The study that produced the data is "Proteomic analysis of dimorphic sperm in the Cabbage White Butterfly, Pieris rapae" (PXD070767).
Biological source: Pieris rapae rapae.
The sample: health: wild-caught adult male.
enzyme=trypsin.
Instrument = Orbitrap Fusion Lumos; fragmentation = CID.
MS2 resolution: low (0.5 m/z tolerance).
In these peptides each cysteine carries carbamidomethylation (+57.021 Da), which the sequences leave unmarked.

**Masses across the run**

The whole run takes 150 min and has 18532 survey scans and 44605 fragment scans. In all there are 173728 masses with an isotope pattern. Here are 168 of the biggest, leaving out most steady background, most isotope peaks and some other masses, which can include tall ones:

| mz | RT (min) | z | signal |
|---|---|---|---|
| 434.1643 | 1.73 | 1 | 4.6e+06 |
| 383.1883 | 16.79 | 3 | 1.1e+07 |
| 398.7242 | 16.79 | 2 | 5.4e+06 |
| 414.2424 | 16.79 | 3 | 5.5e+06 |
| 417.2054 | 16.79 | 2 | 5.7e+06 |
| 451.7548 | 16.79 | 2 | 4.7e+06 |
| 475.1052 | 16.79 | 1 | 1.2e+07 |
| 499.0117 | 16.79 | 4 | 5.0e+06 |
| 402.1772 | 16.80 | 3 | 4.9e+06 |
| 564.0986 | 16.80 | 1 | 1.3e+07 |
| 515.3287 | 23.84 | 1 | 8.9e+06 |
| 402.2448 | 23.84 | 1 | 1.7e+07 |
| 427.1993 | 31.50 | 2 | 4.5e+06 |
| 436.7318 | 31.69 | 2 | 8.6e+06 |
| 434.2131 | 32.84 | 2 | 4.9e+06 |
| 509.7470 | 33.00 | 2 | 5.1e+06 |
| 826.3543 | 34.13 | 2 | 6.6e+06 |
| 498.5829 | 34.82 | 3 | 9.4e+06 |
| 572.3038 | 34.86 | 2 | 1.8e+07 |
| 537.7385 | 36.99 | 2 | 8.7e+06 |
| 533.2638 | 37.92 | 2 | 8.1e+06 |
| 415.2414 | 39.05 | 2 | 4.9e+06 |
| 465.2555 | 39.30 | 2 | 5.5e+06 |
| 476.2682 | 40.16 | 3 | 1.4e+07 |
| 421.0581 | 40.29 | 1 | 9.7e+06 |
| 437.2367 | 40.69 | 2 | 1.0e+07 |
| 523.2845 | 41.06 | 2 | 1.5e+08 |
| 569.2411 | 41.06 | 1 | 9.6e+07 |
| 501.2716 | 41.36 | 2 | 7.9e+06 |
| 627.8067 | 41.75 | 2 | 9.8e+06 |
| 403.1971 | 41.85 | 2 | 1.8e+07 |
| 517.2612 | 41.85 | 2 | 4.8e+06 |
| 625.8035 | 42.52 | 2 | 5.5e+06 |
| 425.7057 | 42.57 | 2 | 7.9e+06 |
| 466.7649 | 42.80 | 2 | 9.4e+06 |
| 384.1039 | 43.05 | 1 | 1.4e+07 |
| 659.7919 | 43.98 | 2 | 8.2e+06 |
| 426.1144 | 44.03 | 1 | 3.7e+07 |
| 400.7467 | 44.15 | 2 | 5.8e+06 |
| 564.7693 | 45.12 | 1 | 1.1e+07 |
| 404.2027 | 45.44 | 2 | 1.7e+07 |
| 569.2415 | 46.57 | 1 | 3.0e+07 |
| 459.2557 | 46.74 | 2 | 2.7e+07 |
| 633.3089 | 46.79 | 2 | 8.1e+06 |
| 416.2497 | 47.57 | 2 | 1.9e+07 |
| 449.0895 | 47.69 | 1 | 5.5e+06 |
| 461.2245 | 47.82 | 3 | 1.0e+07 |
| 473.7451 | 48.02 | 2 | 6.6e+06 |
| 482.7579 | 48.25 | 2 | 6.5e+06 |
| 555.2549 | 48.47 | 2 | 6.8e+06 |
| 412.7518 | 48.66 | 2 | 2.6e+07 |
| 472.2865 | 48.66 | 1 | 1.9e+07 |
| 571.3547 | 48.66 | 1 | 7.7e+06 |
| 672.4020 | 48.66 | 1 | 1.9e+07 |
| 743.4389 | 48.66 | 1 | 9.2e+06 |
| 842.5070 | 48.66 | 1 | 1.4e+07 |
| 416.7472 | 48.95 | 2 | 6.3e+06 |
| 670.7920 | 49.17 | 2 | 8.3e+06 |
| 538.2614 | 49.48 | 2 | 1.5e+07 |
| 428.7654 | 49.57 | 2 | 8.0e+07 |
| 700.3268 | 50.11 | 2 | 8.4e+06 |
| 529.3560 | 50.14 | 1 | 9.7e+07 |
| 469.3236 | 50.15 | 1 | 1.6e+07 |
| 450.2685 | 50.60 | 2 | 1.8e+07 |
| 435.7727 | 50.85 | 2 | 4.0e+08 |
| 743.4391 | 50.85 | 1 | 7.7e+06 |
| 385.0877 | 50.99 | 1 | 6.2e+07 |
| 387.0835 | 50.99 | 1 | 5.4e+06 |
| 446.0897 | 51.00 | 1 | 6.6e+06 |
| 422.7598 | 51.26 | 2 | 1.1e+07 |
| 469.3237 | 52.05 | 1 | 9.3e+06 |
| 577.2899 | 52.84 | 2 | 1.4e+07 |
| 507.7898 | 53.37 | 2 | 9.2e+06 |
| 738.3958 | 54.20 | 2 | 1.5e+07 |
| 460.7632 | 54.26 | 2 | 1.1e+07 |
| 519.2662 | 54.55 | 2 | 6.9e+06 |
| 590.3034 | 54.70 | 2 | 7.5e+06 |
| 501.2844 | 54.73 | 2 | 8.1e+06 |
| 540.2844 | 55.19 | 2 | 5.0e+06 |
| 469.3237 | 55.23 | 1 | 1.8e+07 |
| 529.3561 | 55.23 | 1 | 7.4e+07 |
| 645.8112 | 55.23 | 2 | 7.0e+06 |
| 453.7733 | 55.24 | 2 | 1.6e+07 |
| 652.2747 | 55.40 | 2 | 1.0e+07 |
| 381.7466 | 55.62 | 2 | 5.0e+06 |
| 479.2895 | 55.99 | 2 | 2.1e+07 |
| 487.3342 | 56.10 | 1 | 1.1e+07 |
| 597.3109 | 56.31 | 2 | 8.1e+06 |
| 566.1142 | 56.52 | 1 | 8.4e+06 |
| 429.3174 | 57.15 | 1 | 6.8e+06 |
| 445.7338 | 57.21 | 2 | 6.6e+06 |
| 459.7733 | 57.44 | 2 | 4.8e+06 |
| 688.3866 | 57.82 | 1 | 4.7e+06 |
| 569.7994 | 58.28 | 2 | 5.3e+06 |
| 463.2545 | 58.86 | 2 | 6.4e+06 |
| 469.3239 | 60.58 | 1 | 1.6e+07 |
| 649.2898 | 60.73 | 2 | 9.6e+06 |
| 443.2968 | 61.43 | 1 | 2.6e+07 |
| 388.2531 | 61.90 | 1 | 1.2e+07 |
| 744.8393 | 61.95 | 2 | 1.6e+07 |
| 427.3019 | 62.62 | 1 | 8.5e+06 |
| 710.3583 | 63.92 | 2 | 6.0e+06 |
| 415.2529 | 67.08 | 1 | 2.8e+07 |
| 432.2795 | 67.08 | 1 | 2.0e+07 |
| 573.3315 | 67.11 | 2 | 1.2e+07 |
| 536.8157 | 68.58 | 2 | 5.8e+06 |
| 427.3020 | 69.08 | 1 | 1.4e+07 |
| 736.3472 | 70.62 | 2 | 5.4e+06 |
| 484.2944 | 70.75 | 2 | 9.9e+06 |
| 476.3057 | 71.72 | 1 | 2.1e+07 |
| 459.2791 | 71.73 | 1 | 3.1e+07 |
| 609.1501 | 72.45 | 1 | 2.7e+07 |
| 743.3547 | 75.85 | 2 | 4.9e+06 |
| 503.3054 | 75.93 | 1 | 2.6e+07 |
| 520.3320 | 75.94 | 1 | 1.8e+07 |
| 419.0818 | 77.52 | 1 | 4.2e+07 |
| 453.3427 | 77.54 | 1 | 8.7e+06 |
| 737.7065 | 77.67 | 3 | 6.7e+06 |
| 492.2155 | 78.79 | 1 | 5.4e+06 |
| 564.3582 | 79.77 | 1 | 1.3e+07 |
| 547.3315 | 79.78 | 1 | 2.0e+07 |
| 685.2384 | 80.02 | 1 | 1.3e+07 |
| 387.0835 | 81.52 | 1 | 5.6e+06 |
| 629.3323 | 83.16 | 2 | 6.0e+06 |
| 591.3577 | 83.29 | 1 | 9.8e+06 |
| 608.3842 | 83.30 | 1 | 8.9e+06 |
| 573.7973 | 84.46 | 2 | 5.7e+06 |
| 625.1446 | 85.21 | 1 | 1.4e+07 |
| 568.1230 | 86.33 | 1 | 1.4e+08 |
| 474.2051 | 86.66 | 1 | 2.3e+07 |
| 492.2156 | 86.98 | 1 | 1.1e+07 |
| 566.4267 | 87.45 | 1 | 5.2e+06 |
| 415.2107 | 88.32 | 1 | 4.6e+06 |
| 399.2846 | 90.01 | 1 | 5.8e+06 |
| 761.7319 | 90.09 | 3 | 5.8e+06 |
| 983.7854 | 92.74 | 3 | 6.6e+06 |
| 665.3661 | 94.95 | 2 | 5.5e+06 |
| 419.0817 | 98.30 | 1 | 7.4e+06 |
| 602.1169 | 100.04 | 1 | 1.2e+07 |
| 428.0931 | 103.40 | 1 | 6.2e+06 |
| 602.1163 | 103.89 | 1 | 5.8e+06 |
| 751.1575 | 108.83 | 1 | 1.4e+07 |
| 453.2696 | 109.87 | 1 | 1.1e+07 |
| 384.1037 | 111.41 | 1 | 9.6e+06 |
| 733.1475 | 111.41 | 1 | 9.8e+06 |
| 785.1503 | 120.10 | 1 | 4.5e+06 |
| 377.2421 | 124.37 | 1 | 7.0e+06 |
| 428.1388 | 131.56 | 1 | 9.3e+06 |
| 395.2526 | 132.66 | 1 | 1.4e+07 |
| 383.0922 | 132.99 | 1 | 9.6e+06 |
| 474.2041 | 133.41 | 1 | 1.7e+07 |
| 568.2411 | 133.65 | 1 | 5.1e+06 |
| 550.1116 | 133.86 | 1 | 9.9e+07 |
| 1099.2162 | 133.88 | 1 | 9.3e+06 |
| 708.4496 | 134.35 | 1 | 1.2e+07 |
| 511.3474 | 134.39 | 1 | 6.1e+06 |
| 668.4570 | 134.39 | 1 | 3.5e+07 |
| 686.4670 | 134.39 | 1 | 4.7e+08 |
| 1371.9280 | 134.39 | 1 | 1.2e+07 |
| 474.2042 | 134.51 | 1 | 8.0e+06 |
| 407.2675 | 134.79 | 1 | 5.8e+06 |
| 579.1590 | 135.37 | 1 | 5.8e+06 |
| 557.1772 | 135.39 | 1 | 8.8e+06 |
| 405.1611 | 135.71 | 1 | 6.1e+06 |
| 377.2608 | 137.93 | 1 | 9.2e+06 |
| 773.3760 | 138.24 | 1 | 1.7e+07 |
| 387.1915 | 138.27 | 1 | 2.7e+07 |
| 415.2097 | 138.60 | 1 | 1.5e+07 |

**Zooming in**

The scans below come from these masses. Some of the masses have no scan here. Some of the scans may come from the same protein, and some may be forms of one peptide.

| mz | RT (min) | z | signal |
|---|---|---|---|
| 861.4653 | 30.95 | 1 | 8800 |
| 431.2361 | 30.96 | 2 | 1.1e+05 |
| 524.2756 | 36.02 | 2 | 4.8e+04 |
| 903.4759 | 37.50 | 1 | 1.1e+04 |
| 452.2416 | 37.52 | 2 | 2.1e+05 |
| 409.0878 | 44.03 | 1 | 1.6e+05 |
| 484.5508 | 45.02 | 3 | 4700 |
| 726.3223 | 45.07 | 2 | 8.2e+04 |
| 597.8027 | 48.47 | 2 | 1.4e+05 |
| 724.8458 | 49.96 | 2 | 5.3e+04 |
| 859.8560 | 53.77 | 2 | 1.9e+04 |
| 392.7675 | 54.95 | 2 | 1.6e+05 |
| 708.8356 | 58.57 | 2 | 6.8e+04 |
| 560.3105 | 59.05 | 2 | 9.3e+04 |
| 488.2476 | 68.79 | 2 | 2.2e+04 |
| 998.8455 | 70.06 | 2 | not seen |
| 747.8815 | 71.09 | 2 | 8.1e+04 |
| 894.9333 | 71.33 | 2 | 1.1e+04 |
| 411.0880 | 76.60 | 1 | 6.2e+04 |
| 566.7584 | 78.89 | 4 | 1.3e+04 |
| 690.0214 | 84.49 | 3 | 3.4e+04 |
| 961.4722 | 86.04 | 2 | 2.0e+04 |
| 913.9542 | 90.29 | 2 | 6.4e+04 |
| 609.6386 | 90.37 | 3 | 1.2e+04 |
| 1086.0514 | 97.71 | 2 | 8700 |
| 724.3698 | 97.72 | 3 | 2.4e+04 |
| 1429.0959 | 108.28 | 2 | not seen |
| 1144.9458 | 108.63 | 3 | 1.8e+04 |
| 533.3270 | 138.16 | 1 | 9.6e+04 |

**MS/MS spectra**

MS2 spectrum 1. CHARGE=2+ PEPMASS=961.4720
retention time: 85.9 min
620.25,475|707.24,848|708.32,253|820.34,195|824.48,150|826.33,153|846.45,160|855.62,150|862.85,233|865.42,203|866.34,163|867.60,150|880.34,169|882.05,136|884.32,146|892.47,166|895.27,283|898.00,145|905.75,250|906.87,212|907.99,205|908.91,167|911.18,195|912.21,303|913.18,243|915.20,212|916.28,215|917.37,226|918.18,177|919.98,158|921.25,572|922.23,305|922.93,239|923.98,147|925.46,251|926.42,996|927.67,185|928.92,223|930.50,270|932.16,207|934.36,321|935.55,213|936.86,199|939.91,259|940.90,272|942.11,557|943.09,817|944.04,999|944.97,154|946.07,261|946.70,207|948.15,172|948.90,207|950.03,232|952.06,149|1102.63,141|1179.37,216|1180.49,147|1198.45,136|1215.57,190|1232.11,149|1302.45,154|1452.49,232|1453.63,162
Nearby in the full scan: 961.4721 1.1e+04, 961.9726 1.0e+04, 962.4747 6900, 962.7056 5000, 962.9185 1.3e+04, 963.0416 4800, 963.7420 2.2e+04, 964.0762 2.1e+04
Putative peptide: ENLIDDTSLTLSPDNFK, 0.90
Protein: Uncharacterized protein (A0A220K8I5, Pieris rapae)
Peak identities: y(5) (620.25), y(6) (707.24), y(7) (820.34), y(8) (921.25), y(13) (1452.49), b(11) (1215.57), b(12) (1302.45), b(11)-NH3 (1198.45), y(6) iso1 (708.32), y(8) iso1 (922.23), y(13) iso1 (1453.63)

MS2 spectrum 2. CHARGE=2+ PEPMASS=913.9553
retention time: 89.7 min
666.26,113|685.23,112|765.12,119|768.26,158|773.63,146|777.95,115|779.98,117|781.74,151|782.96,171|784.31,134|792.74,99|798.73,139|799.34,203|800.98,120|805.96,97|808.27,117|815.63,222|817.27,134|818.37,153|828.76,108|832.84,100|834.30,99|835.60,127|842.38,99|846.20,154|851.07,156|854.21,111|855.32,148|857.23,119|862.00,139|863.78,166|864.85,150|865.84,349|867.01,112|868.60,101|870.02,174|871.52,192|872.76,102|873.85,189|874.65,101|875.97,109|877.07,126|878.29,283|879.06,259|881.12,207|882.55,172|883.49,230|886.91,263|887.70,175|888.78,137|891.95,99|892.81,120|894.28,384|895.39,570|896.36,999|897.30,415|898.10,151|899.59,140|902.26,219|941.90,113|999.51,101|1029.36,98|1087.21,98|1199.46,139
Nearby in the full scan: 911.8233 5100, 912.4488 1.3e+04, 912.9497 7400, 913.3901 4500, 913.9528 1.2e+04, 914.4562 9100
Putative peptide: NIADLTGNIPWDNDLR, 0.90
Protein: Uncharacterized protein (A0A220K8I5, Pieris rapae)
Peak identities: y(6) (818.37), y(10) (1199.46), b(7) (685.23), b(8) (799.34), b(9)-NH3 (895.39)

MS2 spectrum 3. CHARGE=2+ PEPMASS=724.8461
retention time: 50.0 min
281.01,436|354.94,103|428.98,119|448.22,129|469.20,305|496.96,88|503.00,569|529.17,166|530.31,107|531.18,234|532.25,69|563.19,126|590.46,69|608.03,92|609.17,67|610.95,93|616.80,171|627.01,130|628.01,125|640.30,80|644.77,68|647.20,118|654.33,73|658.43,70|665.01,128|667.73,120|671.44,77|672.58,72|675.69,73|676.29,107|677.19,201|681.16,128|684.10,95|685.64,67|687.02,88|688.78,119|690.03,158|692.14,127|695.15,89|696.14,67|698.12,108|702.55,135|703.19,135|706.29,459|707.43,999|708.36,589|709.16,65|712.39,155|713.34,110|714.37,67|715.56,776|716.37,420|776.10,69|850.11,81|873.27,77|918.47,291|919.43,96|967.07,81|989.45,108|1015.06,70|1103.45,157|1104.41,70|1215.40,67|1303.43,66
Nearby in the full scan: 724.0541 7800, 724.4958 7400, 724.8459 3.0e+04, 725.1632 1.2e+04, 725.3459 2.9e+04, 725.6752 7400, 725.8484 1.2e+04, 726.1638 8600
Putative peptide: DTENANQLDTLSK, 0.99
Protein: Uncharacterized protein (PIBRA_LOCUS2011, A0A9P0T6N6, Pieris brassicae)
Peak identities: y(4) (448.22), y(5) (563.19), y(6) (676.29), y(8) (918.47), y(9) (989.45), y(10) (1103.45), y(11) 2+ (616.80), b(5) (531.18), parent-H2O 2+ (715.56), b(5) iso1 (532.25), y(8) iso1 (919.43), y(10) iso1 (1104.41)

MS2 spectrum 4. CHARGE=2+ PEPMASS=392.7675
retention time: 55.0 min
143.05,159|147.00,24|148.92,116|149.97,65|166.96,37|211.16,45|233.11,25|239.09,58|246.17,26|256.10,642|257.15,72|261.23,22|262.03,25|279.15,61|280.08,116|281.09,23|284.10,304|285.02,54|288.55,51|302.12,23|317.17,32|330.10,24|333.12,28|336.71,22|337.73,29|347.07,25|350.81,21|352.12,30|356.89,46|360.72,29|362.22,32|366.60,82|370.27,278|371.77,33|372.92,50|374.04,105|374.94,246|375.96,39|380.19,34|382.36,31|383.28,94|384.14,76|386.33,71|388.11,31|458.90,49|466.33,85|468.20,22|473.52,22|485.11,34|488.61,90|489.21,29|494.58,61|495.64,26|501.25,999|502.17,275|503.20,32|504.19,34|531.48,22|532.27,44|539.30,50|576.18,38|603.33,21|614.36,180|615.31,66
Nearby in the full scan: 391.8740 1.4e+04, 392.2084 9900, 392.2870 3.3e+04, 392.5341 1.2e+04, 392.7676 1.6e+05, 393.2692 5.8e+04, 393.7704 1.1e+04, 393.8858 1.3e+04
Putative peptide: unknown

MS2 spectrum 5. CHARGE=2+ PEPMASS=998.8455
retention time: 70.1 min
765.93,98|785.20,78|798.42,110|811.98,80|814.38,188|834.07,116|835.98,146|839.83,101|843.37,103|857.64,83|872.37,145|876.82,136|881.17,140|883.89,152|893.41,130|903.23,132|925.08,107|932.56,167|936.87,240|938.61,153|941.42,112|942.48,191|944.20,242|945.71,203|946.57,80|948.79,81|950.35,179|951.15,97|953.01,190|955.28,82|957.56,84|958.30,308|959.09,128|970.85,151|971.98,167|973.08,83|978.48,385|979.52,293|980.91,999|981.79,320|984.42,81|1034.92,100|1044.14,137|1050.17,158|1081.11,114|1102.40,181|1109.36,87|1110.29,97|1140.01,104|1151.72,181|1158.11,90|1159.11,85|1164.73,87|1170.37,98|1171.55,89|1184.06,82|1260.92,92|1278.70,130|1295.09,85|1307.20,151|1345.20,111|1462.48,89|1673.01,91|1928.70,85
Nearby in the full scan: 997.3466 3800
Putative peptide: unidentified

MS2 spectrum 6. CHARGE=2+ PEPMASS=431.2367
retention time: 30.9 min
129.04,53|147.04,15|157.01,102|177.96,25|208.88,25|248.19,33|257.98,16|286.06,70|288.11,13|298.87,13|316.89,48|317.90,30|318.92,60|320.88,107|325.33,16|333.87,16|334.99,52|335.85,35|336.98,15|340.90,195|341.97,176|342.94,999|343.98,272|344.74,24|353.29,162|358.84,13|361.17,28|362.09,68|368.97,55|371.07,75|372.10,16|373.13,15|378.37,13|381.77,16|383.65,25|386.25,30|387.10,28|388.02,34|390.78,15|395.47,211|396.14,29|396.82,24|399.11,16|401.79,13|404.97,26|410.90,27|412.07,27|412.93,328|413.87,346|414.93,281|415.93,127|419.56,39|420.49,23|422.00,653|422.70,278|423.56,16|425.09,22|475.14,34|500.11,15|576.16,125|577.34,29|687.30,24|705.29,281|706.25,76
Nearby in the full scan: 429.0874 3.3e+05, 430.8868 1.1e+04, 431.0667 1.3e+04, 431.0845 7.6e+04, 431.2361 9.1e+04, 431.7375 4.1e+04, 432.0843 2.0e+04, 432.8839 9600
Putative peptide: GVETINTK, 0.99
Protein: Dihydrolipoyl dehydrogenase (PMACD_LOCUS11137, A0A821UZ58, Pieris macdunnoughi)
Peak identities: y(1) (147.04), y(2) (248.19), y(3) (362.09), y(4) (475.14), y(5) (576.16), y(6) (705.29), y(6) 2+ (353.29), b(2) (157.01), b(3) (286.06), b(4) (387.10), parent-H2O 2+ (422.00), y(5) iso1 (577.34), y(6) iso1 (706.25)

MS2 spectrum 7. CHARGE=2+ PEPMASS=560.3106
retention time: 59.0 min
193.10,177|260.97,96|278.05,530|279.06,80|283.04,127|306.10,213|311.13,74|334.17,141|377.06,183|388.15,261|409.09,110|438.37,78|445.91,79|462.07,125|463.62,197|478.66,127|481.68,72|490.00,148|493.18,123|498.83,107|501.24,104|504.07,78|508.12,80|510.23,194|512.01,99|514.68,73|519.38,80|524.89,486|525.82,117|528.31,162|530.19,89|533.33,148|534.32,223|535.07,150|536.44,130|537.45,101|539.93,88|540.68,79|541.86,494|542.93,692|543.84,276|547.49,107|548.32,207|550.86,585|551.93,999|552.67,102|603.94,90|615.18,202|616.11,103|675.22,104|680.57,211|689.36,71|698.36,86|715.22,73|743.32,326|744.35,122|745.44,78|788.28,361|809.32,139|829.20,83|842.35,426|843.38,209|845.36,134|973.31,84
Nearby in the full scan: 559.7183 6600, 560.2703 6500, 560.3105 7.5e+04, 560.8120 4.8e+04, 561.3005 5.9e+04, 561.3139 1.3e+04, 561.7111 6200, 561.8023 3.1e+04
Putative peptide: YNVQNILQK, 0.99
Protein: Uncharacterized protein (A0A220K8I5, Pieris rapae)
Peak identities: y(3) (388.15), y(4) (501.24), y(5) (615.18), y(6) (743.32), y(7) (842.35), y(8) 2+ (478.66), b(2) (278.05), b(3) (377.06), b(7) (845.36), b(8) (973.31), b(2)-NH3 (260.97), b(6)-NH3 (715.22), parent-H2O 2+ (550.86), y(5) iso1 (616.11), y(6) iso1 (744.35), y(7) iso1 (843.38)

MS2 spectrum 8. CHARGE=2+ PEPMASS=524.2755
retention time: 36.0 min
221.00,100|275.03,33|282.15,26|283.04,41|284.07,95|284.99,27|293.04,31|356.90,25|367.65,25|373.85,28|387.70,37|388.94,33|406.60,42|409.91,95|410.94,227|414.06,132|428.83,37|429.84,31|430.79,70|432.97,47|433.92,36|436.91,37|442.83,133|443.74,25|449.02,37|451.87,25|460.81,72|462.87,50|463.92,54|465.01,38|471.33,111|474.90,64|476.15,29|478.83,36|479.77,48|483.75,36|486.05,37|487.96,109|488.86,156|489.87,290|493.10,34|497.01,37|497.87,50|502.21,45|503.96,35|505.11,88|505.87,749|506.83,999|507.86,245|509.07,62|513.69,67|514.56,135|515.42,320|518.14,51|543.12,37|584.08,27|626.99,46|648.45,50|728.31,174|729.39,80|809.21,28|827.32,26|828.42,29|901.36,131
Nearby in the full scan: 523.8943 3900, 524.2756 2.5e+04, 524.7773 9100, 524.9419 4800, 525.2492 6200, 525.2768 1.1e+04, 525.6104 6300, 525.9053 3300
Putative peptide: YGVTTHLEK, 0.70
Protein: a variant or close relative of Peptidase S1 domain-containing protein (PMACD_LOCUS9467, A0A821TSI7, Pieris macdunnoughi), if the peptide is right
Peak identities: y(6) (728.31), y(7) (827.32), y(7) 2+ (414.06), y(8) 2+ (442.83), b(2) (221.00), b(8) (901.36), parent-H2O 2+ (515.42), y(6) iso1 (729.39)

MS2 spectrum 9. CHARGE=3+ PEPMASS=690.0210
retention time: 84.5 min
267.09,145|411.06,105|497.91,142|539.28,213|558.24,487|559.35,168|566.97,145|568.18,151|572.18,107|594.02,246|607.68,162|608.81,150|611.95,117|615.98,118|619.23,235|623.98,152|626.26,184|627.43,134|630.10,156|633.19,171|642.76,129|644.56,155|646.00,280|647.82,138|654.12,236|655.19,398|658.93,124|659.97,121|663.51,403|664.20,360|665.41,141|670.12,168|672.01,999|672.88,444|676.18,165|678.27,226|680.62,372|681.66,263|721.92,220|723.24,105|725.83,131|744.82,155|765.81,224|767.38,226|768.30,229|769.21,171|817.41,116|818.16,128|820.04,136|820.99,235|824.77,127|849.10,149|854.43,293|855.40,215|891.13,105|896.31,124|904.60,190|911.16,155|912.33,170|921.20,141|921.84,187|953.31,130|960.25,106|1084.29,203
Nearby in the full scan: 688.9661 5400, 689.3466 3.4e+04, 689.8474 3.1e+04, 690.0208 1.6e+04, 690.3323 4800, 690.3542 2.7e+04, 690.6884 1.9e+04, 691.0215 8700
Putative peptide: LIDRPCGVGFVDLSQYTK, 0.99
Protein: Peptidase S1 domain-containing protein (PMACD_LOCUS9467, A0A821TSI7, Pieris macdunnoughi)
Peak identities: y(3) (411.06), y(4) (539.28), y(5) (626.26), y(7) (854.43), y(16) 2+ (921.84), b(10) 2+ (558.24), b(13) 2+ (721.92), b(16) 2+ (911.16)

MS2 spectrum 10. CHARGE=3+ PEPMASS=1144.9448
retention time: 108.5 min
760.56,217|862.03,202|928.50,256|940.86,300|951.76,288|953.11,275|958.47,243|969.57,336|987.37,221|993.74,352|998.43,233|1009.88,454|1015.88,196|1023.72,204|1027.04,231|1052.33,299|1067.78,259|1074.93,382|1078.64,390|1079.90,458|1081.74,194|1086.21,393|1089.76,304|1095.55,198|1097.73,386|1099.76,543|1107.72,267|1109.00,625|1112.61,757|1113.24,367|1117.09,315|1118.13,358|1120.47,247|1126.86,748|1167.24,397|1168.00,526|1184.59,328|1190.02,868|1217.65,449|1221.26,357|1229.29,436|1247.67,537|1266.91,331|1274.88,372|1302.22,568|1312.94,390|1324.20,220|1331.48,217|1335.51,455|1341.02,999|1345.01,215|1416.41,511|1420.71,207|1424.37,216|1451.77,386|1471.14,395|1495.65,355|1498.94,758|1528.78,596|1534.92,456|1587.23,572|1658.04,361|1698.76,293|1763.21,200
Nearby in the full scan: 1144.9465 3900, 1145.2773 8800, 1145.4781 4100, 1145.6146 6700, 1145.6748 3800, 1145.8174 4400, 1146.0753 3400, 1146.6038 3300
Putative peptide: NIIIATGSEVTPFPGVTFDEQQIITSTGALALK selected as M+1, 0.60
Protein: Dihydrolipoyl dehydrogenase (PMACD_LOCUS11137, A0A821UZ58, Pieris macdunnoughi), if the peptide is right
Peak identities: y(8) (760.56), y(22) 2+ (1167.24), y(23) 2+ (1217.65), y(25) 2+ (1331.48), b(10) (998.43), b(21) 2+ (1109.00), b(31) 2+ (1587.23)

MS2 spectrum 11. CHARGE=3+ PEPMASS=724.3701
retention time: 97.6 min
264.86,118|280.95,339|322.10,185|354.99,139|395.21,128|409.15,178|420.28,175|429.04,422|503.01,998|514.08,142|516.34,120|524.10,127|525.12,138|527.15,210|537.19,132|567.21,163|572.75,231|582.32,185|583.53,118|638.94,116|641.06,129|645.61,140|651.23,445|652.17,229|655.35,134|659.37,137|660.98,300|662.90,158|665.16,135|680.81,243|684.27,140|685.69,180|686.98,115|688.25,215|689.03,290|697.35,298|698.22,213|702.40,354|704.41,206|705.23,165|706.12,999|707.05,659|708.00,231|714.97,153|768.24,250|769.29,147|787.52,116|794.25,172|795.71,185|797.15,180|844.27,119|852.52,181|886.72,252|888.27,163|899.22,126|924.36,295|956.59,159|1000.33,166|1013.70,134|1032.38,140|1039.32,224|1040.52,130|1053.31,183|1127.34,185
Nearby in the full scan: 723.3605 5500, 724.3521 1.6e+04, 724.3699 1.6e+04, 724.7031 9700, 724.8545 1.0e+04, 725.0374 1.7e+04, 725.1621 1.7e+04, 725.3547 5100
Putative peptide: AIVNAINTAYLQMNSFCLK, 0.90
Protein: Uncharacterized protein (A0A220K8I5, Pieris rapae)
Peak identities: y(3) (420.28), y(4) (567.21), y(6) (768.24), y(7) (899.22), y(13) 2+ (795.71), b(6) (582.32), b(10) 2+ (516.34), b(11) 2+ (572.75), b(13) 2+ (702.40), b(17) 2+ (956.59), y(6) iso1 (769.29)

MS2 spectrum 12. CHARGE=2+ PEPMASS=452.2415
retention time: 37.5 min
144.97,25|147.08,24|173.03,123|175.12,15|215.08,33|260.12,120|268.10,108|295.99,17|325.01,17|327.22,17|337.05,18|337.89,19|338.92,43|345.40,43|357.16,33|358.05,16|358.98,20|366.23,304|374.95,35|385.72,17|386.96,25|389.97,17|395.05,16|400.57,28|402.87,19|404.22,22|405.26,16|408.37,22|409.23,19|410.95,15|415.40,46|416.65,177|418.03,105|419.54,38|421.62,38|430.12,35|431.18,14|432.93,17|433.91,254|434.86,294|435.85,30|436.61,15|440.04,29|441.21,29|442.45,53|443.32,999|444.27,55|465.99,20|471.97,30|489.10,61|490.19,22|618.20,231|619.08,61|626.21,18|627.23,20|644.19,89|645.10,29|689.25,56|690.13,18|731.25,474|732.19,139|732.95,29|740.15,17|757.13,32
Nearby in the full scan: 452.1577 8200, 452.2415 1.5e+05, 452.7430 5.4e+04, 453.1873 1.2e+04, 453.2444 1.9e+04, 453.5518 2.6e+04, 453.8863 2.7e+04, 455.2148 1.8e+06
Putative peptide: ATIENDIK, 0.99
Protein: Uncharacterized protein (A0A220K8I5, Pieris rapae)
Peak identities: y(1) (147.08), y(2) (260.12), y(4) (489.10), y(5) (618.20), y(6) (731.25), y(6) 2+ (366.23), y(7) 2+ (416.65), b(2) (173.03), b(6) (644.19), b(3)-H2O (268.10), a(2) (144.97), parent-H2O 2+ (443.32), y(4) iso1 (490.19), y(5) iso1 (619.08), b(6) iso1 (645.10), y(6) iso1 (732.19)

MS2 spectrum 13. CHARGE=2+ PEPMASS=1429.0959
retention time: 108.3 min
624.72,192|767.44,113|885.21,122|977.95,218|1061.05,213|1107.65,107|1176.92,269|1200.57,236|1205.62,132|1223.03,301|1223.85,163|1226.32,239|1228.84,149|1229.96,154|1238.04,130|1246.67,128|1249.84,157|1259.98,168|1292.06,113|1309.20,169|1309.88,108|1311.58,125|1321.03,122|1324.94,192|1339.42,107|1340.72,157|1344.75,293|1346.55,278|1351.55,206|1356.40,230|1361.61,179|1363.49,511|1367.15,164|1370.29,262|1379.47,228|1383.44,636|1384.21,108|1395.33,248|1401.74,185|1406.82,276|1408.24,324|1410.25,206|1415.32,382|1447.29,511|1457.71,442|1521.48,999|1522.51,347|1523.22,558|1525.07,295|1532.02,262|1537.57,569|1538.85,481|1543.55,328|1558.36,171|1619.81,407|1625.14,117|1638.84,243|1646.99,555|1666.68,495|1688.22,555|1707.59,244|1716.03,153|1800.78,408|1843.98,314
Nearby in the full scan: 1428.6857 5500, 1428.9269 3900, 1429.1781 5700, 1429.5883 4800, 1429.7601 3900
Putative peptide: unknown

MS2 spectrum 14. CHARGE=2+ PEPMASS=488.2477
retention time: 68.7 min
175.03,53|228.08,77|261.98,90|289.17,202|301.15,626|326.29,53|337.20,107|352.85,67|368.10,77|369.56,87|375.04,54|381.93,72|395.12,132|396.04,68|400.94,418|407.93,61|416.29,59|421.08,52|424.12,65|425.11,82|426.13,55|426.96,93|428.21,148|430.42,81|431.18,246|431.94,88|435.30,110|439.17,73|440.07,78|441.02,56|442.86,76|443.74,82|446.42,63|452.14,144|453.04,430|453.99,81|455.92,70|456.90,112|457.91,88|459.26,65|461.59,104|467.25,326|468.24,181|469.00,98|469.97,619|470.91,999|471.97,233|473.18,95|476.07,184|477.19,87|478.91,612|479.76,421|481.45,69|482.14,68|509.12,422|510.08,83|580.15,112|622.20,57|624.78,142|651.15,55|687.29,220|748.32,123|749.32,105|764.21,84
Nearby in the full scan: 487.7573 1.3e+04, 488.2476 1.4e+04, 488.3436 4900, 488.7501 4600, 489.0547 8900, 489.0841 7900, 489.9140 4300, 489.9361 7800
Putative peptide: [Gln->pyro-Glu]-QELIGYGGR, 0.98
Protein: Uncharacterized protein (PMACD_LOCUS16038, A0A821YHR9, Pieris macdunnoughi)
Peak identities: y(1) (175.03), y(3) (289.17), y(4) (452.14), y(5) (509.12), y(6) (622.20), b(4) (467.25), b(6) (687.29), b(3)-NH3 (337.20), parent-H2O 2+ (478.91), y(5) iso1 (510.08)

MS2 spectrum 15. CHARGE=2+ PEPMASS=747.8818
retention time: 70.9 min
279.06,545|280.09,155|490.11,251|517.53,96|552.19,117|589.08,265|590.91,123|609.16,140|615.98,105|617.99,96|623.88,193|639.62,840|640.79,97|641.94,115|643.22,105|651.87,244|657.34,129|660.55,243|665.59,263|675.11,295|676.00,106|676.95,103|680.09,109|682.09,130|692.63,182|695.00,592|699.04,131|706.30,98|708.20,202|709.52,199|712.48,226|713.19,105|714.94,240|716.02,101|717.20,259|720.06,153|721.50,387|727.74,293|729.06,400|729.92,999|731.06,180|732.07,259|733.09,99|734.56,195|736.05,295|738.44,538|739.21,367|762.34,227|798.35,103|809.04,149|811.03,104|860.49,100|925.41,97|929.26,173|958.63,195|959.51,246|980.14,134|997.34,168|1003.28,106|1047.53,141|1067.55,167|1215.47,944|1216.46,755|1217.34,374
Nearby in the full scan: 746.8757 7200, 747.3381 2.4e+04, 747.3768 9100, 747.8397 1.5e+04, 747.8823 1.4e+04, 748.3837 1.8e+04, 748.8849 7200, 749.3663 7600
Putative peptide: EANLAAYSGKPINF, 0.98
Protein: Dihydrolipoyl dehydrogenase (PMACD_LOCUS11137, A0A821UZ58, Pieris macdunnoughi)
Peak identities: y(4) (490.11), y(6) (675.11), y(7) (762.34), y(8) (925.41), y(10) (1067.55), y(11) 2+ (590.91), b(12) (1215.47), y(6)-H2O (657.34), b(6)-H2O (552.19), parent-H2O 2+ (738.44), y(6) iso1 (676.00), b(12) iso1 (1216.46)

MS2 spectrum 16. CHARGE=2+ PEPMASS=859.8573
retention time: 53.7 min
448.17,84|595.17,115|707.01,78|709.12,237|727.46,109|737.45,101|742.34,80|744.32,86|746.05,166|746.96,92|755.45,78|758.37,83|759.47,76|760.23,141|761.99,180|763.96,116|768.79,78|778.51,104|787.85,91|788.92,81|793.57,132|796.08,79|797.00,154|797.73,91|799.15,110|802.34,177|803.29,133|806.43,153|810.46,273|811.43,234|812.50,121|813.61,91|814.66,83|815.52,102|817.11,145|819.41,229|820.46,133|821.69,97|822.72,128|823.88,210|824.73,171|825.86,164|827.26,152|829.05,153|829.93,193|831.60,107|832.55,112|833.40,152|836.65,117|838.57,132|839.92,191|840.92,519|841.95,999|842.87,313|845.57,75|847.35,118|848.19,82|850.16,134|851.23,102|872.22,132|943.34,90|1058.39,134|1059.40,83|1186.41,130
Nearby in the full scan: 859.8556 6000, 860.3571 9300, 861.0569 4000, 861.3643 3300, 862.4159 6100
Putative peptide: AECTAQDAYNFTDGR, 0.99
Protein: Malic enzyme (PIBRA_LOCUS2015, A0A9P0T4K6, Pieris brassicae)
Peak identities: y(4) (448.17), y(5) (595.17), y(7) (872.22), y(8) (943.34), y(9) (1058.39), y(10) (1186.41), b(8) (847.35), b(7)-H2O (758.37), b(8) iso1 (848.19), y(9) iso1 (1059.40)

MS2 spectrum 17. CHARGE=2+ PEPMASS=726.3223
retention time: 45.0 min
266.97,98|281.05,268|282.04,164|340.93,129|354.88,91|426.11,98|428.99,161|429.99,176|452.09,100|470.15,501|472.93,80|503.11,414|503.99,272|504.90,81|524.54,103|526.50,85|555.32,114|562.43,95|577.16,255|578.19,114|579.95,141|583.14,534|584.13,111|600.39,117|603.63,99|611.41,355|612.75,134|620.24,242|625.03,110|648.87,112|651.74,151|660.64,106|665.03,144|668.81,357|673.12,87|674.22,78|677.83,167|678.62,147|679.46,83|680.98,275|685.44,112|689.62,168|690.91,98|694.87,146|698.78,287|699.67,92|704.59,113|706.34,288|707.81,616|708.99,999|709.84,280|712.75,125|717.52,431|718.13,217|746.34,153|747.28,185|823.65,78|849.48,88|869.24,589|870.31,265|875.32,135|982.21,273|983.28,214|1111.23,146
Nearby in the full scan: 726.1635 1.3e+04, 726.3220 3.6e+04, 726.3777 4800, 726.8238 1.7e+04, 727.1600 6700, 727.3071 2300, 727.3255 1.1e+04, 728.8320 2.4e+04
Putative peptide: DPQELYENSNSR, 0.99
Protein: Uncharacterized protein (A0A220K8I5, Pieris rapae)
Peak identities: y(5) (577.16), y(6) (706.34), y(7) (869.24), y(8) (982.21), y(10) 2+ (620.24), y(11) 2+ (668.81), b(3) (340.93), b(4) (470.15), b(5) (583.14), b(6) (746.34), b(7) (875.32), b(4)-H2O (452.09), parent-H2O 2+ (717.52), y(5) iso1 (578.19), b(5) iso1 (584.13), y(7) iso1 (870.31), y(8) iso1 (983.28)

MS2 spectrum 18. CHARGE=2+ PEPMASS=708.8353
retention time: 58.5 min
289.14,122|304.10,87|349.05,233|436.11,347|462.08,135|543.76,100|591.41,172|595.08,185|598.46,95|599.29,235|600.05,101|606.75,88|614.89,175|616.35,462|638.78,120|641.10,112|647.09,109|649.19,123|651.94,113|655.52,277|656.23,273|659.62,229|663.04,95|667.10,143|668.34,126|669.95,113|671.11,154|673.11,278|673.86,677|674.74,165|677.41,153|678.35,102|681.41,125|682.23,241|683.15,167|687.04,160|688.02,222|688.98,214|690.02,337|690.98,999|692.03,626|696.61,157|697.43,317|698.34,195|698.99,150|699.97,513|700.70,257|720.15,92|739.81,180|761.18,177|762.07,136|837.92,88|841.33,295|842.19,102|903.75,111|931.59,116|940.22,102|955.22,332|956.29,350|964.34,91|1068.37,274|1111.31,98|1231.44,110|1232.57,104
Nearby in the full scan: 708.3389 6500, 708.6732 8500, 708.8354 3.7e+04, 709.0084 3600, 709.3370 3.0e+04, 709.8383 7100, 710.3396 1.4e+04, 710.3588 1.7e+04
Putative peptide: GQYLNQNYFNR, 0.99
Protein: Uncharacterized protein (A0A220K8I5, Pieris rapae)
Peak identities: y(2) (289.14), y(3) (436.11), y(4) (599.29), y(6) (841.33), y(7) (955.22), y(8) (1068.37), y(9) (1231.44), y(9) 2+ (616.35), b(3) (349.05), b(4) (462.08), b(8)-NH3 (964.34), b(9)-NH3 (1111.31), parent-H2O 2+ (699.97), y(6) iso1 (842.19), y(9) iso1 (1232.57)

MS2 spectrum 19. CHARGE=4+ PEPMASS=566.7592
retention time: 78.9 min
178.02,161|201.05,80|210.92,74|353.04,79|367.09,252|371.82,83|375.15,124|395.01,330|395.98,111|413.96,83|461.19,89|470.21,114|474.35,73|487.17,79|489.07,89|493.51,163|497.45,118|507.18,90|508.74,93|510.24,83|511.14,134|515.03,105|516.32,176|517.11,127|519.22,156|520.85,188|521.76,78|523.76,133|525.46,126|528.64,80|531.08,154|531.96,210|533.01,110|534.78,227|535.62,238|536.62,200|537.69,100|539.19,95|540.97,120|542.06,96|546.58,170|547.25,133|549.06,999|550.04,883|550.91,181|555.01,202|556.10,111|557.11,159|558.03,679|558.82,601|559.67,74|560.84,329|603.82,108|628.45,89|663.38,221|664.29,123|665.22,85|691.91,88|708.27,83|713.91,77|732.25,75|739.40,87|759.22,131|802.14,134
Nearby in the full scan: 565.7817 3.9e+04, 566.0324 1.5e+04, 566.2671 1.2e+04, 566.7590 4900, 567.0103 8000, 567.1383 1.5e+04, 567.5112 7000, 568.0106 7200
Putative peptide: no peptide assigned

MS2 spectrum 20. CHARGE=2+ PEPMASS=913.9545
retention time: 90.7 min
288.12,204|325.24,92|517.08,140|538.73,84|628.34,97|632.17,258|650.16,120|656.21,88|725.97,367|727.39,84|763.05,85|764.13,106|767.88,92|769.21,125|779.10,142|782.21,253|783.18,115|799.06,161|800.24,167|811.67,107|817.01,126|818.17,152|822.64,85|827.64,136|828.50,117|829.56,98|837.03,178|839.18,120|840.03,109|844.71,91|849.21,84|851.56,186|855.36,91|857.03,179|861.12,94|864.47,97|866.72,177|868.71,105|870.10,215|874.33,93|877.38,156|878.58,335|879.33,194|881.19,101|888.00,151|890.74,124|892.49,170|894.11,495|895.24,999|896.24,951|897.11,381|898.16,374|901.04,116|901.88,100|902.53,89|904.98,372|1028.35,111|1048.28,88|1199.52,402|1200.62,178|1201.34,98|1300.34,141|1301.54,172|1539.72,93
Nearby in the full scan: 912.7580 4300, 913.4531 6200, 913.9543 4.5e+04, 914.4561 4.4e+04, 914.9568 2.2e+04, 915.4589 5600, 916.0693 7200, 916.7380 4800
Putative peptide: NIADLTGNIPWDNDLR, 0.99
Protein: Uncharacterized protein (A0A220K8I5, Pieris rapae)
Peak identities: y(2) (288.12), y(4) (517.08), y(5) (632.17), y(6) (818.17), y(8) (1028.35), y(10) (1199.52), y(11) (1300.34), y(15) 2+ (857.03), b(6) (628.34), b(14) (1539.72), b(8)-NH3 (782.21), y(6)-H2O or y(14) 2+ (800.24), parent-H2O 2+ (904.98), b(8)-NH3 iso1 (783.18), y(10) iso1 (1200.62)

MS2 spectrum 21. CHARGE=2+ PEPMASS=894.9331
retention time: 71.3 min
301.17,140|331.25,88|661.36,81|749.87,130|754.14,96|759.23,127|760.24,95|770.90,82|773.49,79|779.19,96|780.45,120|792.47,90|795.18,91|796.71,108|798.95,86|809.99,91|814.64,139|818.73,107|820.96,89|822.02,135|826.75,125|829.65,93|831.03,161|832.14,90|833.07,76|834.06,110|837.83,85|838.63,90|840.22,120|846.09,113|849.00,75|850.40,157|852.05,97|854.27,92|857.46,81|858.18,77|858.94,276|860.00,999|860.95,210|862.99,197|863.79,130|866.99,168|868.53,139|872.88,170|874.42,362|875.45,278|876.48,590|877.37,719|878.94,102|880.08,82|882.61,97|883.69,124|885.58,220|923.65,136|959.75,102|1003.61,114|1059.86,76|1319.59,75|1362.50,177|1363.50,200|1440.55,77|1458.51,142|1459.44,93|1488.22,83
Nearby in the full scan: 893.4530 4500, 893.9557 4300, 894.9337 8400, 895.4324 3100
Putative peptide: DPTLGGTCLNVGCIPSK, 0.90
Protein: Dihydrolipoyl dehydrogenase (PMACD_LOCUS11137, A0A821UZ58, Pieris macdunnoughi)
Peak identities: y(3) (331.25), y(6) (661.36), y(8) (874.42), y(13) (1362.50), b(14) (1458.51), b(14)-H2O (1440.55), b(14) iso1 (1459.44)

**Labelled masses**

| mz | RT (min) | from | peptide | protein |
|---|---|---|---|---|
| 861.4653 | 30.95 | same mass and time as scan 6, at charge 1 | GVETINTK | Dihydrolipoyl dehydrogenase (A0A821UZ58) |
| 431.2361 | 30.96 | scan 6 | GVETINTK | Dihydrolipoyl dehydrogenase (A0A821UZ58) |
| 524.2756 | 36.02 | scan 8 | YGVTTHLEK (uncertain) | a variant or close relative of Peptidase S1 domain-containing protein (A0A821TSI7), if the peptide is right |
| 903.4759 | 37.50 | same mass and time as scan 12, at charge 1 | ATIENDIK | Uncharacterized protein (A0A220K8I5) |
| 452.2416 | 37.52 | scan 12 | ATIENDIK | Uncharacterized protein (A0A220K8I5) |
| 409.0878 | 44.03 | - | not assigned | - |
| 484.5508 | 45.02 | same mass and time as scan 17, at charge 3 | DPQELYENSNSR | Uncharacterized protein (A0A220K8I5) |
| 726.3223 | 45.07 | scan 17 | DPQELYENSNSR | Uncharacterized protein (A0A220K8I5) |
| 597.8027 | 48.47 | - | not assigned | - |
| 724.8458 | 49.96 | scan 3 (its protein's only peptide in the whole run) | DTENANQLDTLSK | Uncharacterized protein (A0A9P0T6N6) (rests on one peptide) |
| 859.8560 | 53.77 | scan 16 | AECTAQDAYNFTDGR | Malic enzyme (A0A9P0T4K6) |
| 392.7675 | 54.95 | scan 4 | not assigned | - |
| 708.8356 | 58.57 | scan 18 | GQYLNQNYFNR | Uncharacterized protein (A0A220K8I5) |
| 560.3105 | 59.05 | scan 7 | YNVQNILQK | Uncharacterized protein (A0A220K8I5) |
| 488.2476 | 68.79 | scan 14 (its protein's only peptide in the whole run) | [Gln->pyro-Glu]-QELIGYGGR | Uncharacterized protein (A0A821YHR9) (rests on one peptide) |
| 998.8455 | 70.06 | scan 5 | not assigned | - |
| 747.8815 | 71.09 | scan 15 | EANLAAYSGKPINF | Dihydrolipoyl dehydrogenase (A0A821UZ58) |
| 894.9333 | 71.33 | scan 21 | DPTLGGTCLNVGCIPSK | Dihydrolipoyl dehydrogenase (A0A821UZ58) |
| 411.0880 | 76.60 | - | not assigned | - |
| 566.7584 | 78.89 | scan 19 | not assigned | - |
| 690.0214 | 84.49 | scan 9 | LIDRPCGVGFVDLSQYTK | Peptidase S1 domain-containing protein (A0A821TSI7) |
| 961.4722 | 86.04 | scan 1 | ENLIDDTSLTLSPDNFK | Uncharacterized protein (A0A220K8I5) |
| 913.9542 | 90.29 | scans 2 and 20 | NIADLTGNIPWDNDLR | Uncharacterized protein (A0A220K8I5) |
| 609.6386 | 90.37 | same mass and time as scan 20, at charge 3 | NIADLTGNIPWDNDLR | Uncharacterized protein (A0A220K8I5) |
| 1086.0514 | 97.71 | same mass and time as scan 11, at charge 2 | AIVNAINTAYLQMNSFCLK | Uncharacterized protein (A0A220K8I5) |
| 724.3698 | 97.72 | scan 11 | AIVNAINTAYLQMNSFCLK | Uncharacterized protein (A0A220K8I5) |
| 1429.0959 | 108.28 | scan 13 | not assigned | - |
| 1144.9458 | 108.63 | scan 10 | NIIIATGSEVTPFPGVTFDEQQIITSTGALALK selected as M+1 (uncertain) | Dihydrolipoyl dehydrogenase (A0A821UZ58), if the peptide is right |
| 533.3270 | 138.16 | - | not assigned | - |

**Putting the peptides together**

- Scans 1, 2, 7, 11, 12, 17, 18 and 20: 7 peptides of Uncharacterized protein (A0A220K8I5, Pieris rapae). These scans cover residues 23-34, 50-66, 146-164, 424-439, 510-520, 662-670 and 730-737 of its 824 residues.
- Scans 6, 15 and 21: 3 peptides of Dihydrolipoyl dehydrogenase (PMACD_LOCUS11137, A0A821UZ58, Pieris macdunnoughi). These scans cover residues 62-78, 157-164 and 482-495 of its 495 residues. Scan 10 may belong here too.